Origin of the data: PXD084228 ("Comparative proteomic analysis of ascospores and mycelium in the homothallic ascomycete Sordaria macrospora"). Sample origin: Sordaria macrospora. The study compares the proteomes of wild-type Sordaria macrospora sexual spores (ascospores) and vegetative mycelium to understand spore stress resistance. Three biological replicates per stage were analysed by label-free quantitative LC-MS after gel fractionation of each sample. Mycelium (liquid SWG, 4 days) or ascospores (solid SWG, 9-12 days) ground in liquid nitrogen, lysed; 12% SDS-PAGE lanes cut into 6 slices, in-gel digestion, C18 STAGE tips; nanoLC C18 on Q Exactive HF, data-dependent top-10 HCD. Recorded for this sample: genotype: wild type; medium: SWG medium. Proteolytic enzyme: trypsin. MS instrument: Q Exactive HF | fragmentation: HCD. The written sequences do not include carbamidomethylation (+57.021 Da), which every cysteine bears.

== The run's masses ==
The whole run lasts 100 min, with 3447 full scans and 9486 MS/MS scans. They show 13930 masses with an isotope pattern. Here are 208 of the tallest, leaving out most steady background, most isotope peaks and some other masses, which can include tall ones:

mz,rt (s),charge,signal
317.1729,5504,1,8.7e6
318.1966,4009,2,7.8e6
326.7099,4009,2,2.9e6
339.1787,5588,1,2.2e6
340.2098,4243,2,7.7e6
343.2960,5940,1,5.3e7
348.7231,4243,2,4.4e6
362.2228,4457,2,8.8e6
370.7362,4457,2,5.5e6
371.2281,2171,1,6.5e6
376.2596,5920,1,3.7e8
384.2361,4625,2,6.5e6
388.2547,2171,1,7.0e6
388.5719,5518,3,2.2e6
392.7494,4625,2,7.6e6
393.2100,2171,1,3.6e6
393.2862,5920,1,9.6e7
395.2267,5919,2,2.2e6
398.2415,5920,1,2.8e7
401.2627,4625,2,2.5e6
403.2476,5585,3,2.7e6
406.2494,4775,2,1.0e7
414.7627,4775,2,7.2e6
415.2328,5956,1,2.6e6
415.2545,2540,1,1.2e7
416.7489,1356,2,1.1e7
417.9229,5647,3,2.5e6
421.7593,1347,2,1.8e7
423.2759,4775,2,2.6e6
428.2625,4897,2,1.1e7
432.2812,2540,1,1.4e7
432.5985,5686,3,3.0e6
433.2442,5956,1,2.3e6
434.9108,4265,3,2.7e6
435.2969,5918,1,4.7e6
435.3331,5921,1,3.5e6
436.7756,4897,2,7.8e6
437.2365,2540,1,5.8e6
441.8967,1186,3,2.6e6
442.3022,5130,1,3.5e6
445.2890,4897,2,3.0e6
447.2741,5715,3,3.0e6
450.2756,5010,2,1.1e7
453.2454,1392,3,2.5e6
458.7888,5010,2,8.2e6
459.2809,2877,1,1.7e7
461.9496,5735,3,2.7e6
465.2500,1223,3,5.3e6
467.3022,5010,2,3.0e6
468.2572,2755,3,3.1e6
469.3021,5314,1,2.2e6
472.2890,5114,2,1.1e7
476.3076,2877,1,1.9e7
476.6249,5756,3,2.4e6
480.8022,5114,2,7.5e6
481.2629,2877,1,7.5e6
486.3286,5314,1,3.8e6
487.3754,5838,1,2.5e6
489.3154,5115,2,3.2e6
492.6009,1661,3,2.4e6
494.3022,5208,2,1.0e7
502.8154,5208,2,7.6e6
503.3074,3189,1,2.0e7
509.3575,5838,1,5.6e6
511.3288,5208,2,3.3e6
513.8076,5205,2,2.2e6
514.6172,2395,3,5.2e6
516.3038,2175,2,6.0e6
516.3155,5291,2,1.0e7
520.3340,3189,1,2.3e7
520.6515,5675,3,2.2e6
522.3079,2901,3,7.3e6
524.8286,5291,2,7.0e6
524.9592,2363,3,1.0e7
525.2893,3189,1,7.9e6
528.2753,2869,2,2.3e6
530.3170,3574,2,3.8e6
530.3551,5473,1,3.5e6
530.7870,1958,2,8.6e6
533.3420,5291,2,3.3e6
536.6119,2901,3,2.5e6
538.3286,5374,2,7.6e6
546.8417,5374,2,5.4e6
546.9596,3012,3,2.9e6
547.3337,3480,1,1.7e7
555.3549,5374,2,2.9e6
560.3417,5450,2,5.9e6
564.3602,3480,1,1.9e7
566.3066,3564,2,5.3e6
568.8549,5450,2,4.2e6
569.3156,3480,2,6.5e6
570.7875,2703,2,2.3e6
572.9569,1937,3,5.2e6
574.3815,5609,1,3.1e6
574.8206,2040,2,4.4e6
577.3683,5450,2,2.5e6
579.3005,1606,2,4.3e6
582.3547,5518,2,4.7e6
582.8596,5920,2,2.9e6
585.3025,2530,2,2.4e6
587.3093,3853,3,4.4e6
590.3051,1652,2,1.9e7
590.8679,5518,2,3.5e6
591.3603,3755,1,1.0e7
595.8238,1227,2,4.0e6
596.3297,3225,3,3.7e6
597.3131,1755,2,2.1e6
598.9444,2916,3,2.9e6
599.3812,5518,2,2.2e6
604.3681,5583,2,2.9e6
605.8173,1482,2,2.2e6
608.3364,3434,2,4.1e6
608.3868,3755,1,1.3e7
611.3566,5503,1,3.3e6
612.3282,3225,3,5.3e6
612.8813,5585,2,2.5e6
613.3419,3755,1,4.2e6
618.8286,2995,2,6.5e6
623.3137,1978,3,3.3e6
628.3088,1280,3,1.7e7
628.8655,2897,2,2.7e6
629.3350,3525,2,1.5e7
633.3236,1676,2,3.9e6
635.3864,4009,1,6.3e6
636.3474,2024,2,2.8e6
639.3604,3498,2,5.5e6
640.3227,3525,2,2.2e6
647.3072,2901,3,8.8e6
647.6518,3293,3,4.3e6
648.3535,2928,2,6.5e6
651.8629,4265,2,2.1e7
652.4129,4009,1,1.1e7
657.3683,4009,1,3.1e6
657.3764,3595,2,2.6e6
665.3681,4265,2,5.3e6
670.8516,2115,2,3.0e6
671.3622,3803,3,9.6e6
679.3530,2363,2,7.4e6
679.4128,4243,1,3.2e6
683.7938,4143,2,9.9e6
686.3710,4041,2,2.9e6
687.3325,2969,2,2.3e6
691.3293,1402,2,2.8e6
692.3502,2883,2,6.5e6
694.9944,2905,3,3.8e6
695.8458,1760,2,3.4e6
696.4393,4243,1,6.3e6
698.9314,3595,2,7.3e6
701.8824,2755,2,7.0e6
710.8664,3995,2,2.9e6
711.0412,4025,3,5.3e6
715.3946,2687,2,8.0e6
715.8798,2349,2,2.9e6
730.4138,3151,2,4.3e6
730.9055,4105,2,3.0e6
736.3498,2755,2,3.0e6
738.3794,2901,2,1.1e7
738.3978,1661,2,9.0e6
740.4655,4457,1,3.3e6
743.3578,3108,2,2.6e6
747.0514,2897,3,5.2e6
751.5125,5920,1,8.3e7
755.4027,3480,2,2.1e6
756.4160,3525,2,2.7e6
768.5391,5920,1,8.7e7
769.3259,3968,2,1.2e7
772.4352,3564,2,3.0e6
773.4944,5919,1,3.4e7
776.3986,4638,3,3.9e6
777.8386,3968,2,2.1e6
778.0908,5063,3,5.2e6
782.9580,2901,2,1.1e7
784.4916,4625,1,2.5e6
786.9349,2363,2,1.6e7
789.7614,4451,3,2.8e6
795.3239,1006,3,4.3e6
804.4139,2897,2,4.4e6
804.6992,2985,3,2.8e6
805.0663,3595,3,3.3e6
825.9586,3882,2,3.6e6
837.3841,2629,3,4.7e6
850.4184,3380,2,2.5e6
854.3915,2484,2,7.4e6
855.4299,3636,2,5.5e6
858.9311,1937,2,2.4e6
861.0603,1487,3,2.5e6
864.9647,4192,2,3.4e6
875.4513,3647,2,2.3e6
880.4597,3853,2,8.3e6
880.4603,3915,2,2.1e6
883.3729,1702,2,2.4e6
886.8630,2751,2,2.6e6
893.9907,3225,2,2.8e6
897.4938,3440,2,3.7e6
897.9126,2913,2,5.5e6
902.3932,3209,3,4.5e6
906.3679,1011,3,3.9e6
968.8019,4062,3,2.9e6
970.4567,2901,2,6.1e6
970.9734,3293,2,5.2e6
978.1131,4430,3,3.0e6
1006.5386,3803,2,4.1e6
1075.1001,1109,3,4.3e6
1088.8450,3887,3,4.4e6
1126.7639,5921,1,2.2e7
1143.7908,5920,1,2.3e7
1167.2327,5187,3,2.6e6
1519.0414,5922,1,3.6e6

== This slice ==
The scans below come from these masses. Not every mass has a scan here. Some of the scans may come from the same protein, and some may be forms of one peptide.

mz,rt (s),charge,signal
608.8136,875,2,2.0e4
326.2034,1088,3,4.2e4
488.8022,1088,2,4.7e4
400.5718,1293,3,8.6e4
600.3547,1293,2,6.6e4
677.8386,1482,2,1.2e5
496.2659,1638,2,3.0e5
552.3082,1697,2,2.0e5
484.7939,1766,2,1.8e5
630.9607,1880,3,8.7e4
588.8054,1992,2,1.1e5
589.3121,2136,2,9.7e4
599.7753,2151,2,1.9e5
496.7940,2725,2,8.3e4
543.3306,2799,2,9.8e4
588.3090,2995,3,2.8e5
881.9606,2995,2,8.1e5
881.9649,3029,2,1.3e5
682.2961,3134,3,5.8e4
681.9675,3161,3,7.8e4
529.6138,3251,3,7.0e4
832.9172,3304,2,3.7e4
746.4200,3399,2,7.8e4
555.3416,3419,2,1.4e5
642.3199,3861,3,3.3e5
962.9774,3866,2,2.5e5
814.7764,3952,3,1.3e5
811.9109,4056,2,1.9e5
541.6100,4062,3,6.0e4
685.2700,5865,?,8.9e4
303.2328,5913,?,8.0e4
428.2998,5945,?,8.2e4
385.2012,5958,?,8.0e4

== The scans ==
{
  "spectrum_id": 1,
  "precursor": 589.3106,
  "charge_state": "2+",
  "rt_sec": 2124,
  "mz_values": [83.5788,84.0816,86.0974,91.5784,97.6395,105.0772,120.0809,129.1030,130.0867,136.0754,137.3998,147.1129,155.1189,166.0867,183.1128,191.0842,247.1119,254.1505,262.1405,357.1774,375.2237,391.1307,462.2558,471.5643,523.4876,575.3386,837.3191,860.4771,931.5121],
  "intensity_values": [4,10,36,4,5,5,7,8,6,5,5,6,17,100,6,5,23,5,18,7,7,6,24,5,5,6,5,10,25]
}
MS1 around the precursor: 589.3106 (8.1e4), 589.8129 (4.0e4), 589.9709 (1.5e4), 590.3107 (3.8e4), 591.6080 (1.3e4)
Fragment matches:
y1	147.11
y2	262.14
y3	375.22
y4	462.26
y5	575.34
y8	860.48
y9	931.51
b2	247.11
y1-18	129.10
y1-17	130.09
b2-64	183.11
b3-64	254.15
internal-AGDI	357.18
internal-M[Oxidation]AGD	391.13
immonium K-17	84.08
immonium L/I	86.10
Candidates:
- VM[Oxidation]AGDIISIDK (prob. 0.99)

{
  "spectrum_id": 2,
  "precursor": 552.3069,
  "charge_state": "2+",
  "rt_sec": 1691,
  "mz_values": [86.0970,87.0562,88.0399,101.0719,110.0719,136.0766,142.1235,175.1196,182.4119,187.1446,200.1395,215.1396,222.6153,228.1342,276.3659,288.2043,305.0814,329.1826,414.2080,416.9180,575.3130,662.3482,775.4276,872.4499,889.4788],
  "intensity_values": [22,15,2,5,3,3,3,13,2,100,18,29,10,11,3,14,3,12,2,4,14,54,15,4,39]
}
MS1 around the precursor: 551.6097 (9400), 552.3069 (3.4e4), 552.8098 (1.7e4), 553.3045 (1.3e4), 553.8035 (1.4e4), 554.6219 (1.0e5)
Fragment matches:
y1	175.12
y2	288.20
y5	575.31
y6	662.35
y7	775.43
y8	889.48
b2	215.14
b3	329.18
y8-17	872.45
a2	187.14
internal-LN-28	200.14
internal-LN	228.13
immonium L/I	86.10
immonium N	87.06
Candidates:
- TLNISGTELR (prob. 0.99)

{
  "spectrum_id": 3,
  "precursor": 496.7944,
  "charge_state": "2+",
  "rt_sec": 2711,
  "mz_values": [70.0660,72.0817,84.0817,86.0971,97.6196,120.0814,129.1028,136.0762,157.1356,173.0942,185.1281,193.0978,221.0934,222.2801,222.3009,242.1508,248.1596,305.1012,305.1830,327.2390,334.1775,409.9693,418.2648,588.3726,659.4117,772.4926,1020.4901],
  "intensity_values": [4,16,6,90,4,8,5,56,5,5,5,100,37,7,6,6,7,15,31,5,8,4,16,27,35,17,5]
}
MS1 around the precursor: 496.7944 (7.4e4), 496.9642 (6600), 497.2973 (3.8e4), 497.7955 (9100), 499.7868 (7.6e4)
Fragment matches:
y2	248.16
y3	305.18
y4	418.26
y6	588.37
y7	659.41
y8	772.49
b2	221.09
b3	334.18
y1-18	129.10
a2	193.10
internal-LA-28	157.14
internal-LA	185.13
internal-LAG	242.15
immonium K-17	84.08
immonium L/I	86.10
immonium Y	136.08
Candidates:
- GYLAGLLGTK (prob. 0.99)

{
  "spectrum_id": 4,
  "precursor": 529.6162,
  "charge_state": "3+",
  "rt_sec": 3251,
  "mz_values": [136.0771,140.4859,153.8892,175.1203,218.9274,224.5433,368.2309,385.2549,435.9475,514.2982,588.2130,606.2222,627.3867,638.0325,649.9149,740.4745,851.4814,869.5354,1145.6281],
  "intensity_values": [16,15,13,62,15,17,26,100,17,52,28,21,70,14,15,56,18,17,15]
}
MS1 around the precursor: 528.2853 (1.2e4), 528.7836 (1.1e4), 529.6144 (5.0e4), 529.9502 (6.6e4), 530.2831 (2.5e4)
Fragment matches:
y1	175.12
y3	385.25
y4	514.30
y5	627.39
y6	740.47
b6	606.22
y3-17	368.23
b6-18	588.21
Candidates:
- M[Oxidation]TN[Deamidated]GQGLQLIEPLR (prob. 0.80)

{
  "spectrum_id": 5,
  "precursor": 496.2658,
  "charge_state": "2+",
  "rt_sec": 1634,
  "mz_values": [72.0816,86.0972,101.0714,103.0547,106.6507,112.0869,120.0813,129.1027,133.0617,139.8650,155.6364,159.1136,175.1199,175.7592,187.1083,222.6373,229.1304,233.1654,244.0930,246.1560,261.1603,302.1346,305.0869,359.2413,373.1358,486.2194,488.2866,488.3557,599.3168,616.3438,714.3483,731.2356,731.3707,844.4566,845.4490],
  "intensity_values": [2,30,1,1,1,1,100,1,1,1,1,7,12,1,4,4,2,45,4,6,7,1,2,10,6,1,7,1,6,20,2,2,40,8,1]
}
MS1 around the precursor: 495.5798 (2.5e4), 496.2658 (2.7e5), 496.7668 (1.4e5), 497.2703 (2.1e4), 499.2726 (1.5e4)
Fragment matches:
y1	175.12
y2	246.16
y3	359.24
y4	488.29
y5	616.34
y6	731.37
y7	844.46
b2	261.16
y2-17	229.13
y5-17	599.32
y6-17	714.35
a2	233.17
internal-DQ	244.09
internal-DQE	373.14
internal-LDQE	486.22
immonium L/I	86.10
immonium Q	101.07
immonium R-17	112.09
immonium F	120.08
Candidates:
- FLDQEIAR (prob. 0.99)

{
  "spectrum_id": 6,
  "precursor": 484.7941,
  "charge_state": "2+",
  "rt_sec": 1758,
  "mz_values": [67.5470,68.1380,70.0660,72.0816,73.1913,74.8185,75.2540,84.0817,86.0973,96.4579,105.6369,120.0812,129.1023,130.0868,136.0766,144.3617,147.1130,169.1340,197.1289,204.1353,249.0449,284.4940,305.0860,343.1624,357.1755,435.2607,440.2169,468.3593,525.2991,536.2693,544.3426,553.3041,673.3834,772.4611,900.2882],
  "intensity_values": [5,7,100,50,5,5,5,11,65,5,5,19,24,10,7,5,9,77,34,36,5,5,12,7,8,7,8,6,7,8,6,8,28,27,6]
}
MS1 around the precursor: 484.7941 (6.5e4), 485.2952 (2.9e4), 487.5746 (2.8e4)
Fragment matches:
y1	147.11
y2	204.14
y5	544.34
y6	673.38
y7	772.46
y8^2	435.26
b2	197.13
y1-18	129.10
y1-17	130.09
a2	169.13
internal-VEN	343.16
internal-ENL	357.18
internal-PVEN	440.22
immonium P	70.07
immonium V	72.08
immonium K-17	84.08
immonium L/I	86.10
Candidates:
- VPVENLIGK (prob. 0.99)

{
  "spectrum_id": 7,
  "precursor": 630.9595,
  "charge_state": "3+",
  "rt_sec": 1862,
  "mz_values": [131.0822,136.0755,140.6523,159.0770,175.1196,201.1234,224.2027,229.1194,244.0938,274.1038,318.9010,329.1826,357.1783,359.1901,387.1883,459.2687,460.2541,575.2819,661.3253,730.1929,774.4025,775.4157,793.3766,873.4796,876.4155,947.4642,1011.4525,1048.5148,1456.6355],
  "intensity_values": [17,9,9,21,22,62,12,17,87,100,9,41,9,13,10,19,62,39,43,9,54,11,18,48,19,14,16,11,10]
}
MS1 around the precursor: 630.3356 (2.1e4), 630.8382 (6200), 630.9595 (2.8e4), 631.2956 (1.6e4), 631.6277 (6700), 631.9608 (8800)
Fragment matches: no assignments
Candidates: no peptide assigned

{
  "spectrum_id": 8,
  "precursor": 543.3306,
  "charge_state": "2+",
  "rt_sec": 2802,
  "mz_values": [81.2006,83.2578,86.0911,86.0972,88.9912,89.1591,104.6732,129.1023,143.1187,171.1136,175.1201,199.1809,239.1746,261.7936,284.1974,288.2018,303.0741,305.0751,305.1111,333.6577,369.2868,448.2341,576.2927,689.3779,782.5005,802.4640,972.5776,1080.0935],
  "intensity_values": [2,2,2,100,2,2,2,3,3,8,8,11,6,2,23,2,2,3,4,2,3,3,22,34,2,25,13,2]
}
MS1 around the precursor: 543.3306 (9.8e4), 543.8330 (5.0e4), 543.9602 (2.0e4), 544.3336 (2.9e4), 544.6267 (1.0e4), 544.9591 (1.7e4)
Fragment matches:
y1	175.12
y2	288.20
y3	448.23
y4	576.29
y5	689.38
y6	802.46
y8	972.58
b2	171.11
b3	284.20
a2	143.12
immonium L/I	86.10
Candidates:
- IGIIIQCLR (prob. 0.99)

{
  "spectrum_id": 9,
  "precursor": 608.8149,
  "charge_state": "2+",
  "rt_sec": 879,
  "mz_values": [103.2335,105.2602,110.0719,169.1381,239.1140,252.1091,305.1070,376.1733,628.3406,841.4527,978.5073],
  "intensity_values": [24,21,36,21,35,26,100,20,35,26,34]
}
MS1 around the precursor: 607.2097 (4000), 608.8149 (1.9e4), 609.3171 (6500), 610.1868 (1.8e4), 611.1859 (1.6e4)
Fragment matches:
y6	628.34
y8	841.45
y9	978.51
b2	239.11
b3	376.17
internal-HN	252.11
immonium H	110.07
Candidates:
- THHNVGGLPER (prob. 0.90)

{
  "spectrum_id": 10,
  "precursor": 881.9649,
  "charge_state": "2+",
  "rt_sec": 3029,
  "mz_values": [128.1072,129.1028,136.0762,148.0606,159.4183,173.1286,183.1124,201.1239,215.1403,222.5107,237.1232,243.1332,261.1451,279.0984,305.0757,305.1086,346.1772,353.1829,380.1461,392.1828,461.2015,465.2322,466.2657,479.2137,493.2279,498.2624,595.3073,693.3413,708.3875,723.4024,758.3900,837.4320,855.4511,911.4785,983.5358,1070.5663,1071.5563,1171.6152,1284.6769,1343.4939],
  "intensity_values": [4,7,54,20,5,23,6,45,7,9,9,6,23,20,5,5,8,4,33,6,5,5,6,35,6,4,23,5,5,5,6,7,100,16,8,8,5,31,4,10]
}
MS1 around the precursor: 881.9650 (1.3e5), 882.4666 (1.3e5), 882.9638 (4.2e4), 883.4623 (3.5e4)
Fragment matches:
y1	148.06
y2	261.15
y7	758.39
y8	855.45
y9	983.54
y10	1070.57
y11	1171.62
b2	201.12
b4	479.21
b6	693.34
y2-18	243.13
y8-18	837.43
b2-18	183.11
b3-18	346.18
b4-18	461.20
a2	173.13
internal-IT	215.14
internal-YD	279.10
internal-PPGT	353.18
internal-TYD	380.15
internal-YDI	392.18
internal-PPGTI	466.27
internal-TYDI	493.23
internal-PPGTIE	595.31
immonium Y	136.08
Candidates:
- VTYDITSKPPGTIELE (prob. 0.99)

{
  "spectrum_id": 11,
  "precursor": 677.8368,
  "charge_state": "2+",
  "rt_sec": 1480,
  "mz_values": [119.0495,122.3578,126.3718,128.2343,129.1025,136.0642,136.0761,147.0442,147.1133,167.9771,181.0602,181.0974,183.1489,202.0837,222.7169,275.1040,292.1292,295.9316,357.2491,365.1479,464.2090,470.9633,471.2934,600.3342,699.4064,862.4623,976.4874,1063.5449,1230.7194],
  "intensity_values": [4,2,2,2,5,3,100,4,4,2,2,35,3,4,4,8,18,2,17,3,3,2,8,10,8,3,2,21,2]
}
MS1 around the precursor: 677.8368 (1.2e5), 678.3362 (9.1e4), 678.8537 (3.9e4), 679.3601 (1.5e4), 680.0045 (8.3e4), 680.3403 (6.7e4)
Fragment matches:
y1	147.11
y3	357.25
y4	471.29
y5	600.33
y6	699.41
y7	862.46
y9	1063.54
b2	292.13
y1-18	129.10
b2-17	275.10
internal-SN	202.08
internal-SNY	365.15
immonium Y	136.08
Candidates:
- YQSNYVENPIK (prob. 0.99)

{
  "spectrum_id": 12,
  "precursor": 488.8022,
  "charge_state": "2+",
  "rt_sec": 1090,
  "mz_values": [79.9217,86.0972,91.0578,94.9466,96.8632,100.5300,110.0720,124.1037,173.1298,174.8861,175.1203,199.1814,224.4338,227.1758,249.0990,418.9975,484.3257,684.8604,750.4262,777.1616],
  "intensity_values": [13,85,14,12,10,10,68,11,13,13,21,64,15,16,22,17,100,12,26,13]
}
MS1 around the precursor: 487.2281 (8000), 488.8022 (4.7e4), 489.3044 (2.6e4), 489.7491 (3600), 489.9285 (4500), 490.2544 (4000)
Fragment matches:
y1	175.12
y4	484.33
y6	750.43
b2	227.18
a2	199.18
immonium L/I	86.10
immonium H	110.07
Candidates:
- LIEHPVIR (prob. 0.85)

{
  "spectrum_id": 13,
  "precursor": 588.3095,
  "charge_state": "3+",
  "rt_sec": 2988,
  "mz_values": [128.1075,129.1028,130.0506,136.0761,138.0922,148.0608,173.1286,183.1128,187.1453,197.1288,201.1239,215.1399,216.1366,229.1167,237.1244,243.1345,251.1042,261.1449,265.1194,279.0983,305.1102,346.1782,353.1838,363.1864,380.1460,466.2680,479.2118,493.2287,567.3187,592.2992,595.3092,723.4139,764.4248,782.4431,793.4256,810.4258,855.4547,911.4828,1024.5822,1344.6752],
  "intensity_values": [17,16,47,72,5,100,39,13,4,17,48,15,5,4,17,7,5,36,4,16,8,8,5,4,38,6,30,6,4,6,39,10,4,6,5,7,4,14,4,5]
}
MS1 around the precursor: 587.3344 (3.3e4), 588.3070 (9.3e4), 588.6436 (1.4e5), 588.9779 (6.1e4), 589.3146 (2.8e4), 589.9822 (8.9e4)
The same neutral mass as scan 10, at another charge. Recurring here: that scan's b2, b4, y1, y2 and y8.
Fragment matches:
y1	148.06
y2	261.14
y8	855.45
b2	201.12
b4	479.21
b5	592.30
y1-18	130.05
y2-18	243.13
b2-18	183.11
b3-18	346.18
a2	173.13
internal-IT-28	187.15
internal-IT-18	197.13
internal-IT	215.14
internal-SK	216.14
internal-DI	229.12
internal-TY-28	237.12
internal-YD-28	251.10
internal-TY	265.12
internal-YD	279.10
internal-PPGT	353.18
internal-TYD	380.15
internal-PPGTI	466.27
internal-TYDI	493.23
internal-PPGTIE	595.31
immonium Y	136.08
Candidates:
- VTYDITSKPPGTIELE (prob. 0.90)

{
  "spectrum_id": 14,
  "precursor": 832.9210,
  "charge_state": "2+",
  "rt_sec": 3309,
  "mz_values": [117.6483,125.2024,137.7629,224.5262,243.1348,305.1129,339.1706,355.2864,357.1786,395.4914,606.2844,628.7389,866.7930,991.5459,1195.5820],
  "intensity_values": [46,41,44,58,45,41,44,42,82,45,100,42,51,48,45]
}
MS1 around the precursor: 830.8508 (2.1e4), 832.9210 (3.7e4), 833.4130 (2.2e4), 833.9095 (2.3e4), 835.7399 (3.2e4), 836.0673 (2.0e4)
Fragment matches:
y5	606.28
y10	1195.58
b2	243.13
b3	357.18
b3-18	339.17
Candidates:
- ELNILSEM[Oxidation]LPCTTK (prob. 0.90)

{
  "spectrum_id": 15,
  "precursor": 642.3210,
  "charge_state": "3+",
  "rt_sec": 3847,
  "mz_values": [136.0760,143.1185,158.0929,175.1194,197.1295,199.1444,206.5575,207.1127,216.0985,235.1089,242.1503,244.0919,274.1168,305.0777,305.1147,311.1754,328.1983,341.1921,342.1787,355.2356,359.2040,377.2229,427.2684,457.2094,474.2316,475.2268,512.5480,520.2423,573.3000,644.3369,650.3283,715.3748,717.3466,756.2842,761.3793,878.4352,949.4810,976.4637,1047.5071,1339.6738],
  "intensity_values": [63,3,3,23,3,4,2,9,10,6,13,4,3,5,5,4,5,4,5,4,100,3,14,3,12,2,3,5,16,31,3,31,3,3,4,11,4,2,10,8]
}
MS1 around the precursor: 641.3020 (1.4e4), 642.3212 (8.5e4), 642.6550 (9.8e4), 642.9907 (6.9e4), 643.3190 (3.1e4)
Fragment matches:
y1	175.12
y3	359.20
y4	474.23
y5	573.30
y6	644.34
y7	715.37
y8	878.44
y9	949.48
b3	242.15
b5	520.24
b7	761.38
b10	1047.51
y1-17	158.09
y3-18	341.19
y3-17	342.18
y4-17	457.21
internal-AY-28	207.11
internal-SQ	216.10
internal-AY	235.11
internal-DQ	244.09
immonium Y	136.08
Candidates:
- AGLYDQISQAYAAVDPSR (prob. 0.99)

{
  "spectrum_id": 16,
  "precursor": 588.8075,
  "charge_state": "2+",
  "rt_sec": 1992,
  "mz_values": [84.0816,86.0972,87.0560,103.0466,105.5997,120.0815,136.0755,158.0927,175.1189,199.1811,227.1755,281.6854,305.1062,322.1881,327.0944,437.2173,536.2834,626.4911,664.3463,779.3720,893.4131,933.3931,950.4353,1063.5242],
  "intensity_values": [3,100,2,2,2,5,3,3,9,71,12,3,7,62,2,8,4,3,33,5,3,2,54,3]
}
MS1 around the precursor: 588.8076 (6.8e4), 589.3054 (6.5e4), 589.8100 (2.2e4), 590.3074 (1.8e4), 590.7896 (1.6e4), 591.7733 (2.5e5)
Fragment matches:
y1	175.12
y2	322.19
y3	437.22
y4	536.28
y6	664.35
y7	779.37
y8	893.41
y9	950.44
y10	1063.52
b2	227.18
y1-17	158.09
a2	199.18
immonium L/I	86.10
immonium N	87.06
immonium F	120.08
Candidates:
- LIGNDGAVDFR (prob. 0.99)

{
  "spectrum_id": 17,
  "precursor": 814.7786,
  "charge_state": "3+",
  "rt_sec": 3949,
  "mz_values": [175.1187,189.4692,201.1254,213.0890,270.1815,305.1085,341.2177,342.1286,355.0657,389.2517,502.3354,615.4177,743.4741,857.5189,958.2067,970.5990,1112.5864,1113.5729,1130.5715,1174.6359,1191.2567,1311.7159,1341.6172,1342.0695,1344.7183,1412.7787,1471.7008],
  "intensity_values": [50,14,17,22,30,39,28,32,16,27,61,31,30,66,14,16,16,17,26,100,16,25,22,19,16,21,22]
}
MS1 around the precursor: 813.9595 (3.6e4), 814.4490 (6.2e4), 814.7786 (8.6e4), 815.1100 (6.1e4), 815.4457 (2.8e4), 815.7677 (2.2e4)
Fragment matches:
y1	175.12
y3	389.25
y4	502.34
y5	615.42
y6	743.47
y7	857.52
y8	970.60
y11	1311.72
y12	1412.78
b2	201.13
b10	1130.57
b13	1471.70
b10-18	1112.59
b10-17	1113.57
internal-IIN	341.22
internal-PDE	342.13
Candidates:
- ISIINTHSYTPDELNQILTIR at M+1 (prob. 0.99)

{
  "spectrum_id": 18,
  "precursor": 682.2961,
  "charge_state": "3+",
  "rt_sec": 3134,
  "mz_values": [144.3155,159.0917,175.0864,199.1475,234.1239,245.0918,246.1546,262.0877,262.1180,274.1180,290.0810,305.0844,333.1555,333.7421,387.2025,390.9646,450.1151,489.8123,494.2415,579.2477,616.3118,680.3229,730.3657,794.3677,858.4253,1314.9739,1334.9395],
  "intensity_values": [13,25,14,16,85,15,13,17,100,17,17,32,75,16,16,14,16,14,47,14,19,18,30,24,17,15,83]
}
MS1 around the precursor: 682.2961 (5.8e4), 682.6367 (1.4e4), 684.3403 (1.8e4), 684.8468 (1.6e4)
Fragment matches:
y2	246.15
y4	494.24
y5	680.32
y6	794.37
b2	262.12
b3	333.16
y6-64	730.37
b2-17	245.09
a2	234.12
internal-CE-28	262.09
internal-CE	290.08
internal-CEC	450.12
immonium W	159.09
Candidates:
- NFAVGICECAQ[Deamidated]NWTM[Oxidation]AR (prob. 0.50)
- NFAVGICECAQNWTM[Oxidation]AR at M+1 (prob. 0.35)
Deamidation and a 13C precursor both add about 1 Da.

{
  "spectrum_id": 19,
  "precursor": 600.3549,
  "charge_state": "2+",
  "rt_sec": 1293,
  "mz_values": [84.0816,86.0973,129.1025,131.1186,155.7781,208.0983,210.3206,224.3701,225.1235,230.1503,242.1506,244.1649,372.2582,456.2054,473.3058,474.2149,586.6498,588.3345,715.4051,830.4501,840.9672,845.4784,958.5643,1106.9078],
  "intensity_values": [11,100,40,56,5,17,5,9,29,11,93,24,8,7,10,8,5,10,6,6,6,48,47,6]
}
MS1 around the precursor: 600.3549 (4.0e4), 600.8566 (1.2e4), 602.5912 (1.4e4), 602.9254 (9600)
Fragment matches:
y2	244.16
y3	372.26
y4	473.31
y5	588.33
y8	845.48
y9	958.56
b2	242.15
y1-18	129.10
b2-17	225.12
internal-TK	230.15
immonium K-17	84.08
immonium L/I	86.10
Candidates:
- LQIGSLDTKPK (prob. 0.99)

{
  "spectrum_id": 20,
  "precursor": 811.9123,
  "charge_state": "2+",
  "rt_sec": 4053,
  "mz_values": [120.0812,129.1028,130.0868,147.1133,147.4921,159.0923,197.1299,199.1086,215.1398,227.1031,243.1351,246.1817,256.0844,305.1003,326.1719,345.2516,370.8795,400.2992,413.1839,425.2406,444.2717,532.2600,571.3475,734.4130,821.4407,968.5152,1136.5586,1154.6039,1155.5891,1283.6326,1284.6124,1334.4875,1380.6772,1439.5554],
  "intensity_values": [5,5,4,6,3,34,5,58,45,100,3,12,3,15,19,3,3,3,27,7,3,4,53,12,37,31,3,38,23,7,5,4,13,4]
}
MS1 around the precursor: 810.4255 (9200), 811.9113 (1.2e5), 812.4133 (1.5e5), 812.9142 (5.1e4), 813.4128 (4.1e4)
Fragment matches:
y1	147.11
y2	246.18
y3	345.25
y5	571.35
y6	734.41
y7	821.44
y8	968.52
y9	1154.60
y10	1283.63
y11	1380.68
b2	243.14
y1-18	129.10
y1-17	130.09
a2	215.14
internal-PE-28	199.11
internal-PE	227.10
internal-PEV	326.17
internal-PEW	413.18
internal-PEVV	425.24
immonium F	120.08
immonium W	159.09
Candidates:
- EIPEWFSYPEVVK (prob. 0.99)

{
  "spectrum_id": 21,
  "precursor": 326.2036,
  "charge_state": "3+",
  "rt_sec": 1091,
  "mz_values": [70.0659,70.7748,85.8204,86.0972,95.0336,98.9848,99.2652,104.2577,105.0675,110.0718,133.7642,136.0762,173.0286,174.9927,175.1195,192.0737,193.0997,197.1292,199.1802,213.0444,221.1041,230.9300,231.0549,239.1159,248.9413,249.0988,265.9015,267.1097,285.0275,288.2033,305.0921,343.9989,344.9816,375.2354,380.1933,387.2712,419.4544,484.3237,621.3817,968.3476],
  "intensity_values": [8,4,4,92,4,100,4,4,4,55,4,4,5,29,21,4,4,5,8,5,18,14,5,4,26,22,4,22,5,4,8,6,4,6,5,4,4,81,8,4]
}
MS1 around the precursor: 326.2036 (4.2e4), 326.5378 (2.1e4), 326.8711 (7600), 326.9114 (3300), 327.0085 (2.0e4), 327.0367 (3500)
Fragment matches:
y1	175.12
y2	288.20
y3	387.27
y4	484.32
y5	621.38
a2	199.18
internal-PV	197.13
internal-EH-28	239.12
internal-EH-18	249.10
internal-EH	267.11
internal-IEH	380.19
immonium P	70.07
immonium L/I	86.10
immonium H	110.07
Candidates:
- LIEHPVIR (prob. 0.99)

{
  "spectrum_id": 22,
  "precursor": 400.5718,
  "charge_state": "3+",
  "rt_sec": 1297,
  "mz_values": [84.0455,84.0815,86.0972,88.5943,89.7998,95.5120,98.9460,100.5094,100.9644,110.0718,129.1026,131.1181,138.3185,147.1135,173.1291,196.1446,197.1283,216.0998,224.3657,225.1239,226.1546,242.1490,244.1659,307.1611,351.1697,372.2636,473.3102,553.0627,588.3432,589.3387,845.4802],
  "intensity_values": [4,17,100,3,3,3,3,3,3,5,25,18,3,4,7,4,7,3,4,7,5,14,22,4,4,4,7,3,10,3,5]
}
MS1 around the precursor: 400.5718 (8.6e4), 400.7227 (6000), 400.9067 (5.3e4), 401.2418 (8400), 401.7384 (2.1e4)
The same neutral mass as scan 19, in a different charge state and at about the same time. Shared peaks include that scan's b2, y2, y3, y4, y5 and y8.
Fragment matches:
y1	147.11
y2	244.17
y3	372.26
y4	473.31
y5	588.34
y8	845.48
b2	242.15
y1-18	129.10
y2-18	226.15
b2-17	225.12
immonium Q-17	84.05
immonium K-17	84.08
immonium L/I	86.10
Candidates:
- LQIGSLDTKPK (prob. 0.99)

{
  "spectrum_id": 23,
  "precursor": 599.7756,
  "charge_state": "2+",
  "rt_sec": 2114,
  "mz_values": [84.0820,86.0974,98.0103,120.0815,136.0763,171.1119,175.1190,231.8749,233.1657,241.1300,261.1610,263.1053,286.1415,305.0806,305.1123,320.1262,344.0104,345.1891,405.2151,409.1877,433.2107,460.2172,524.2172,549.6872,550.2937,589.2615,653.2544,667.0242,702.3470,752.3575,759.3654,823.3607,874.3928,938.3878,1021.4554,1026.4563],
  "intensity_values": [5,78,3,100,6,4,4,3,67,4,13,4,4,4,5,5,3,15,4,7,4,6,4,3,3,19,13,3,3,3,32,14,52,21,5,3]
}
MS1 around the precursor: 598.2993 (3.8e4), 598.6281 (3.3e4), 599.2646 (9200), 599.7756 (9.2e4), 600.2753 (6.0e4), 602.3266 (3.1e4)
Fragment matches:
y1	175.12
y3	409.19
y4	524.22
y5	653.25
y7	823.36
y8	938.39
b2	261.16
b4	433.21
y3-64	345.19
y4-64	460.22
y5-64	589.26
y6-64	702.35
y7-64	759.37
y8-64	874.39
y9-64	1021.46
a2	233.17
a4	405.22
internal-GL	171.11
internal-FD	263.11
internal-DGL	286.14
internal-FDG	320.13
immonium L/I	86.10
immonium F	120.08
Candidates:
- LFDGLEDSM[Oxidation]R (prob. 0.99)

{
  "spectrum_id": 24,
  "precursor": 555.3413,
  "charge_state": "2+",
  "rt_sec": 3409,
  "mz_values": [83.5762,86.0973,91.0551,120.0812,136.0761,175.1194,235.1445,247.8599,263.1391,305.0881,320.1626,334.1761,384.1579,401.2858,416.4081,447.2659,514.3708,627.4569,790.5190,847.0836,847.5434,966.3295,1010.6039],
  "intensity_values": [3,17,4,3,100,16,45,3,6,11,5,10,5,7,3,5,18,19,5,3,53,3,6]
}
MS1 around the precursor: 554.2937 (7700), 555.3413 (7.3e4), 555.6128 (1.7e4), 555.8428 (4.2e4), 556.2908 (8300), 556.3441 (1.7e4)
Fragment matches:
y1	175.12
y3	401.29
y4	514.37
y5	627.46
y6	790.52
y7	847.54
y8	1010.60
b2	263.14
b3	320.16
a2	235.14
internal-GYI	334.18
internal-YGY	384.16
immonium L/I	86.10
immonium Y	136.08
Candidates:
- VYGYIIILR (prob. 0.99)

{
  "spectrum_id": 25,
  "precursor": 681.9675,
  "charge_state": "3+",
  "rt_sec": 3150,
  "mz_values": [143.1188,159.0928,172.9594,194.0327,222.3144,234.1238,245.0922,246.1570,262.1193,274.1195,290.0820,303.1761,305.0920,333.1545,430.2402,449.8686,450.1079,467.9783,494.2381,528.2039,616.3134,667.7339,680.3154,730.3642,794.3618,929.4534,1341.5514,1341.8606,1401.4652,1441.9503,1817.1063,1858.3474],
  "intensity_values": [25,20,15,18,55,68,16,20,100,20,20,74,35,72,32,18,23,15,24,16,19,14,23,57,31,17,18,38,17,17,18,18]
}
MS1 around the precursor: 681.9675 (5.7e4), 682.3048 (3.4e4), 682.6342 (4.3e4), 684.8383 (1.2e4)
Fragment matches:
y2	246.16
y4	494.24
y5	680.32
y6	794.36
b2	262.12
b3	333.15
y4-64	430.24
y6-64	730.36
y8-64	929.45
b2-17	245.09
a2	234.12
internal-CEC	450.11
immonium W	159.09
Candidates:
- NFAVGICECAQNWTM[Oxidation]AR (prob. 0.90)

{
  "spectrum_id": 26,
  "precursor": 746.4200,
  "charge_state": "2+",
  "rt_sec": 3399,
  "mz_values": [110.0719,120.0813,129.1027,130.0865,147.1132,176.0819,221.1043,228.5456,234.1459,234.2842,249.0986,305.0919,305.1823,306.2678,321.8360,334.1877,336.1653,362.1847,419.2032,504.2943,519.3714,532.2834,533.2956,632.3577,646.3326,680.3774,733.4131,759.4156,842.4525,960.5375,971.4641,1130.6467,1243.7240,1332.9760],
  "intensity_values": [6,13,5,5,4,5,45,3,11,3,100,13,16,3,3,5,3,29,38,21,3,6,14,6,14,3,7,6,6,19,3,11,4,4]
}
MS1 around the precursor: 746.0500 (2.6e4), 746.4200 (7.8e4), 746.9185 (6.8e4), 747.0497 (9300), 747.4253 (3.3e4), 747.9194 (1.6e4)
Fragment matches:
y1	147.11
y2	234.15
y3	305.18
y5	533.30
y6	632.36
y7	733.41
y9	960.54
y11	1130.65
y12	1243.72
b2	249.10
b3	362.18
b4	419.20
b5	532.28
b6	646.33
b7	759.42
y1-18	129.10
y1-17	130.09
b8-18	842.45
a2	221.10
a3	334.19
a5	504.29
immonium H	110.07
Candidates:
- [Gln->pyro-Glu]-QHLGINLTVIDASK (prob. 0.90)

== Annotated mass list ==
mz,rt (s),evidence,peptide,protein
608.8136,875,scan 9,THHNVGGLPER,GMP synthase [glutamine-hydrolyzing] (A0A8S8ZY63)
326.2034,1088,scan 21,LIEHPVIR,Cytochrome b5 heme-binding domain-containing protein (A0A8S9A0V0)
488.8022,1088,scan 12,LIEHPVIR,Cytochrome b5 heme-binding domain-containing protein (A0A8S9A0V0)
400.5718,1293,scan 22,LQIGSLDTKPK,Cytochrome b5 heme-binding domain-containing protein (A0A8S9A0V0)
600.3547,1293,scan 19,LQIGSLDTKPK,Cytochrome b5 heme-binding domain-containing protein (A0A8S9A0V0)
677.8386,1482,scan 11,YQSNYVENPIK,Cytochrome b5 heme-binding domain-containing protein (A0A8S9A0V0)
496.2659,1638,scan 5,FLDQEIAR,GMP synthase [glutamine-hydrolyzing] (A0A8S8ZY63)
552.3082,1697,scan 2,TLNISGTELR,MET3
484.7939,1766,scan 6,VPVENLIGK,Cytochrome b5 heme-binding domain-containing protein (A0A8S9A0V0)
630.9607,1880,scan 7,unassigned,-
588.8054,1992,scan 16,LIGNDGAVDFR,RuvB-like helicase (A0A8S8ZG98)
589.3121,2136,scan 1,VM[Oxidation]AGDIISIDK,RuvB-like helicase (A0A8S8ZG98)
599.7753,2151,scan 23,LFDGLEDSM[Oxidation]R,GMP synthase [glutamine-hydrolyzing] (A0A8S8ZY63)
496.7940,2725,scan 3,GYLAGLLGTK,Cytochrome b5 heme-binding domain-containing protein (A0A8S9A0V0)
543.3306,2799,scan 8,IGIIIQCLR,Cytochrome b5 heme-binding domain-containing protein (A0A8S9A0V0)
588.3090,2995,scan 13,VTYDITSKPPGTIELE,GMP synthase [glutamine-hydrolyzing] (A0A8S8ZY63)
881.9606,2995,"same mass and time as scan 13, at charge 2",VTYDITSKPPGTIELE,GMP synthase [glutamine-hydrolyzing] (A0A8S8ZY63)
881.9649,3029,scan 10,VTYDITSKPPGTIELE,GMP synthase [glutamine-hydrolyzing] (A0A8S8ZY63)
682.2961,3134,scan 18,NFAVGICECAQ[Deamidated]NWTM[Oxidation]AR (uncertain),GMP synthase [glutamine-hydrolyzing] (A0A8S8ZY63)
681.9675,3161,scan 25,NFAVGICECAQNWTM[Oxidation]AR,GMP synthase [glutamine-hydrolyzing] (A0A8S8ZY63)
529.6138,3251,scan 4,M[Oxidation]TN[Deamidated]GQGLQLIEPLR (uncertain),"GMP synthase [glutamine-hydrolyzing] (A0A8S8ZY63), if the peptide is right"
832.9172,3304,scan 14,ELNILSEM[Oxidation]LPCTTK,GMP synthase [glutamine-hydrolyzing] (A0A8S8ZY63)
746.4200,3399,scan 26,[Gln->pyro-Glu]-QHLGINLTVIDASK,GMP synthase [glutamine-hydrolyzing] (A0A8S8ZY63)
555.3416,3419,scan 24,VYGYIIILR,GMP synthase [glutamine-hydrolyzing] (A0A8S8ZY63)
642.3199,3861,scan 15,AGLYDQISQAYAAVDPSR,GMP synthase [glutamine-hydrolyzing] (A0A8S8ZY63)
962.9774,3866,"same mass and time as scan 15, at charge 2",AGLYDQISQAYAAVDPSR,GMP synthase [glutamine-hydrolyzing] (A0A8S8ZY63)
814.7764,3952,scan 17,ISIINTHSYTPDELNQILTIR at M+1,RuvB-like helicase (A0A8S8ZG98)
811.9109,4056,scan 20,EIPEWFSYPEVVK,MET3
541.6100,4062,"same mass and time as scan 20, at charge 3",EIPEWFSYPEVVK,MET3
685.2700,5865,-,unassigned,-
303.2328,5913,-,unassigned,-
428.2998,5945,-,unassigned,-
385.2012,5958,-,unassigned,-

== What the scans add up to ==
- Scans 1, 16 and 17: 3 peptides of RuvB-like helicase (SMACR_04189, A0A8S8ZG98). These scans cover residues 185-195, 352-372 and 448-458 of its 486 residues.
- Scans 2 and 20: 2 peptides of Sulfate adenylyltransferase (MET3, A0A8S8ZFK8). These scans cover residues 354-363 and 371-383 of its 573 residues.
- Scans 3, 6, 8, 11, 12, 19, 21 and 22: 6 peptides of Cytochrome b5 heme-binding domain-containing protein (SMACR_08743, A0A8S9A0V0). These scans cover residues 72-82, 186-206, 355-363, 380-388 and 411-418 of its 533 residues.
- Scans 5, 9, 10, 13, 14, 15, 18, 23, 24, 25 and 26: 9 peptides of GMP synthase [glutamine-hydrolyzing] (SMACR_09163, A0A8S8ZY63). These scans cover residues 36-49, 133-142, 200-224, 284-297, 371-381, 456-473, 483-491 and 528-543 of its 543 residues. Scan 4 may belong here too.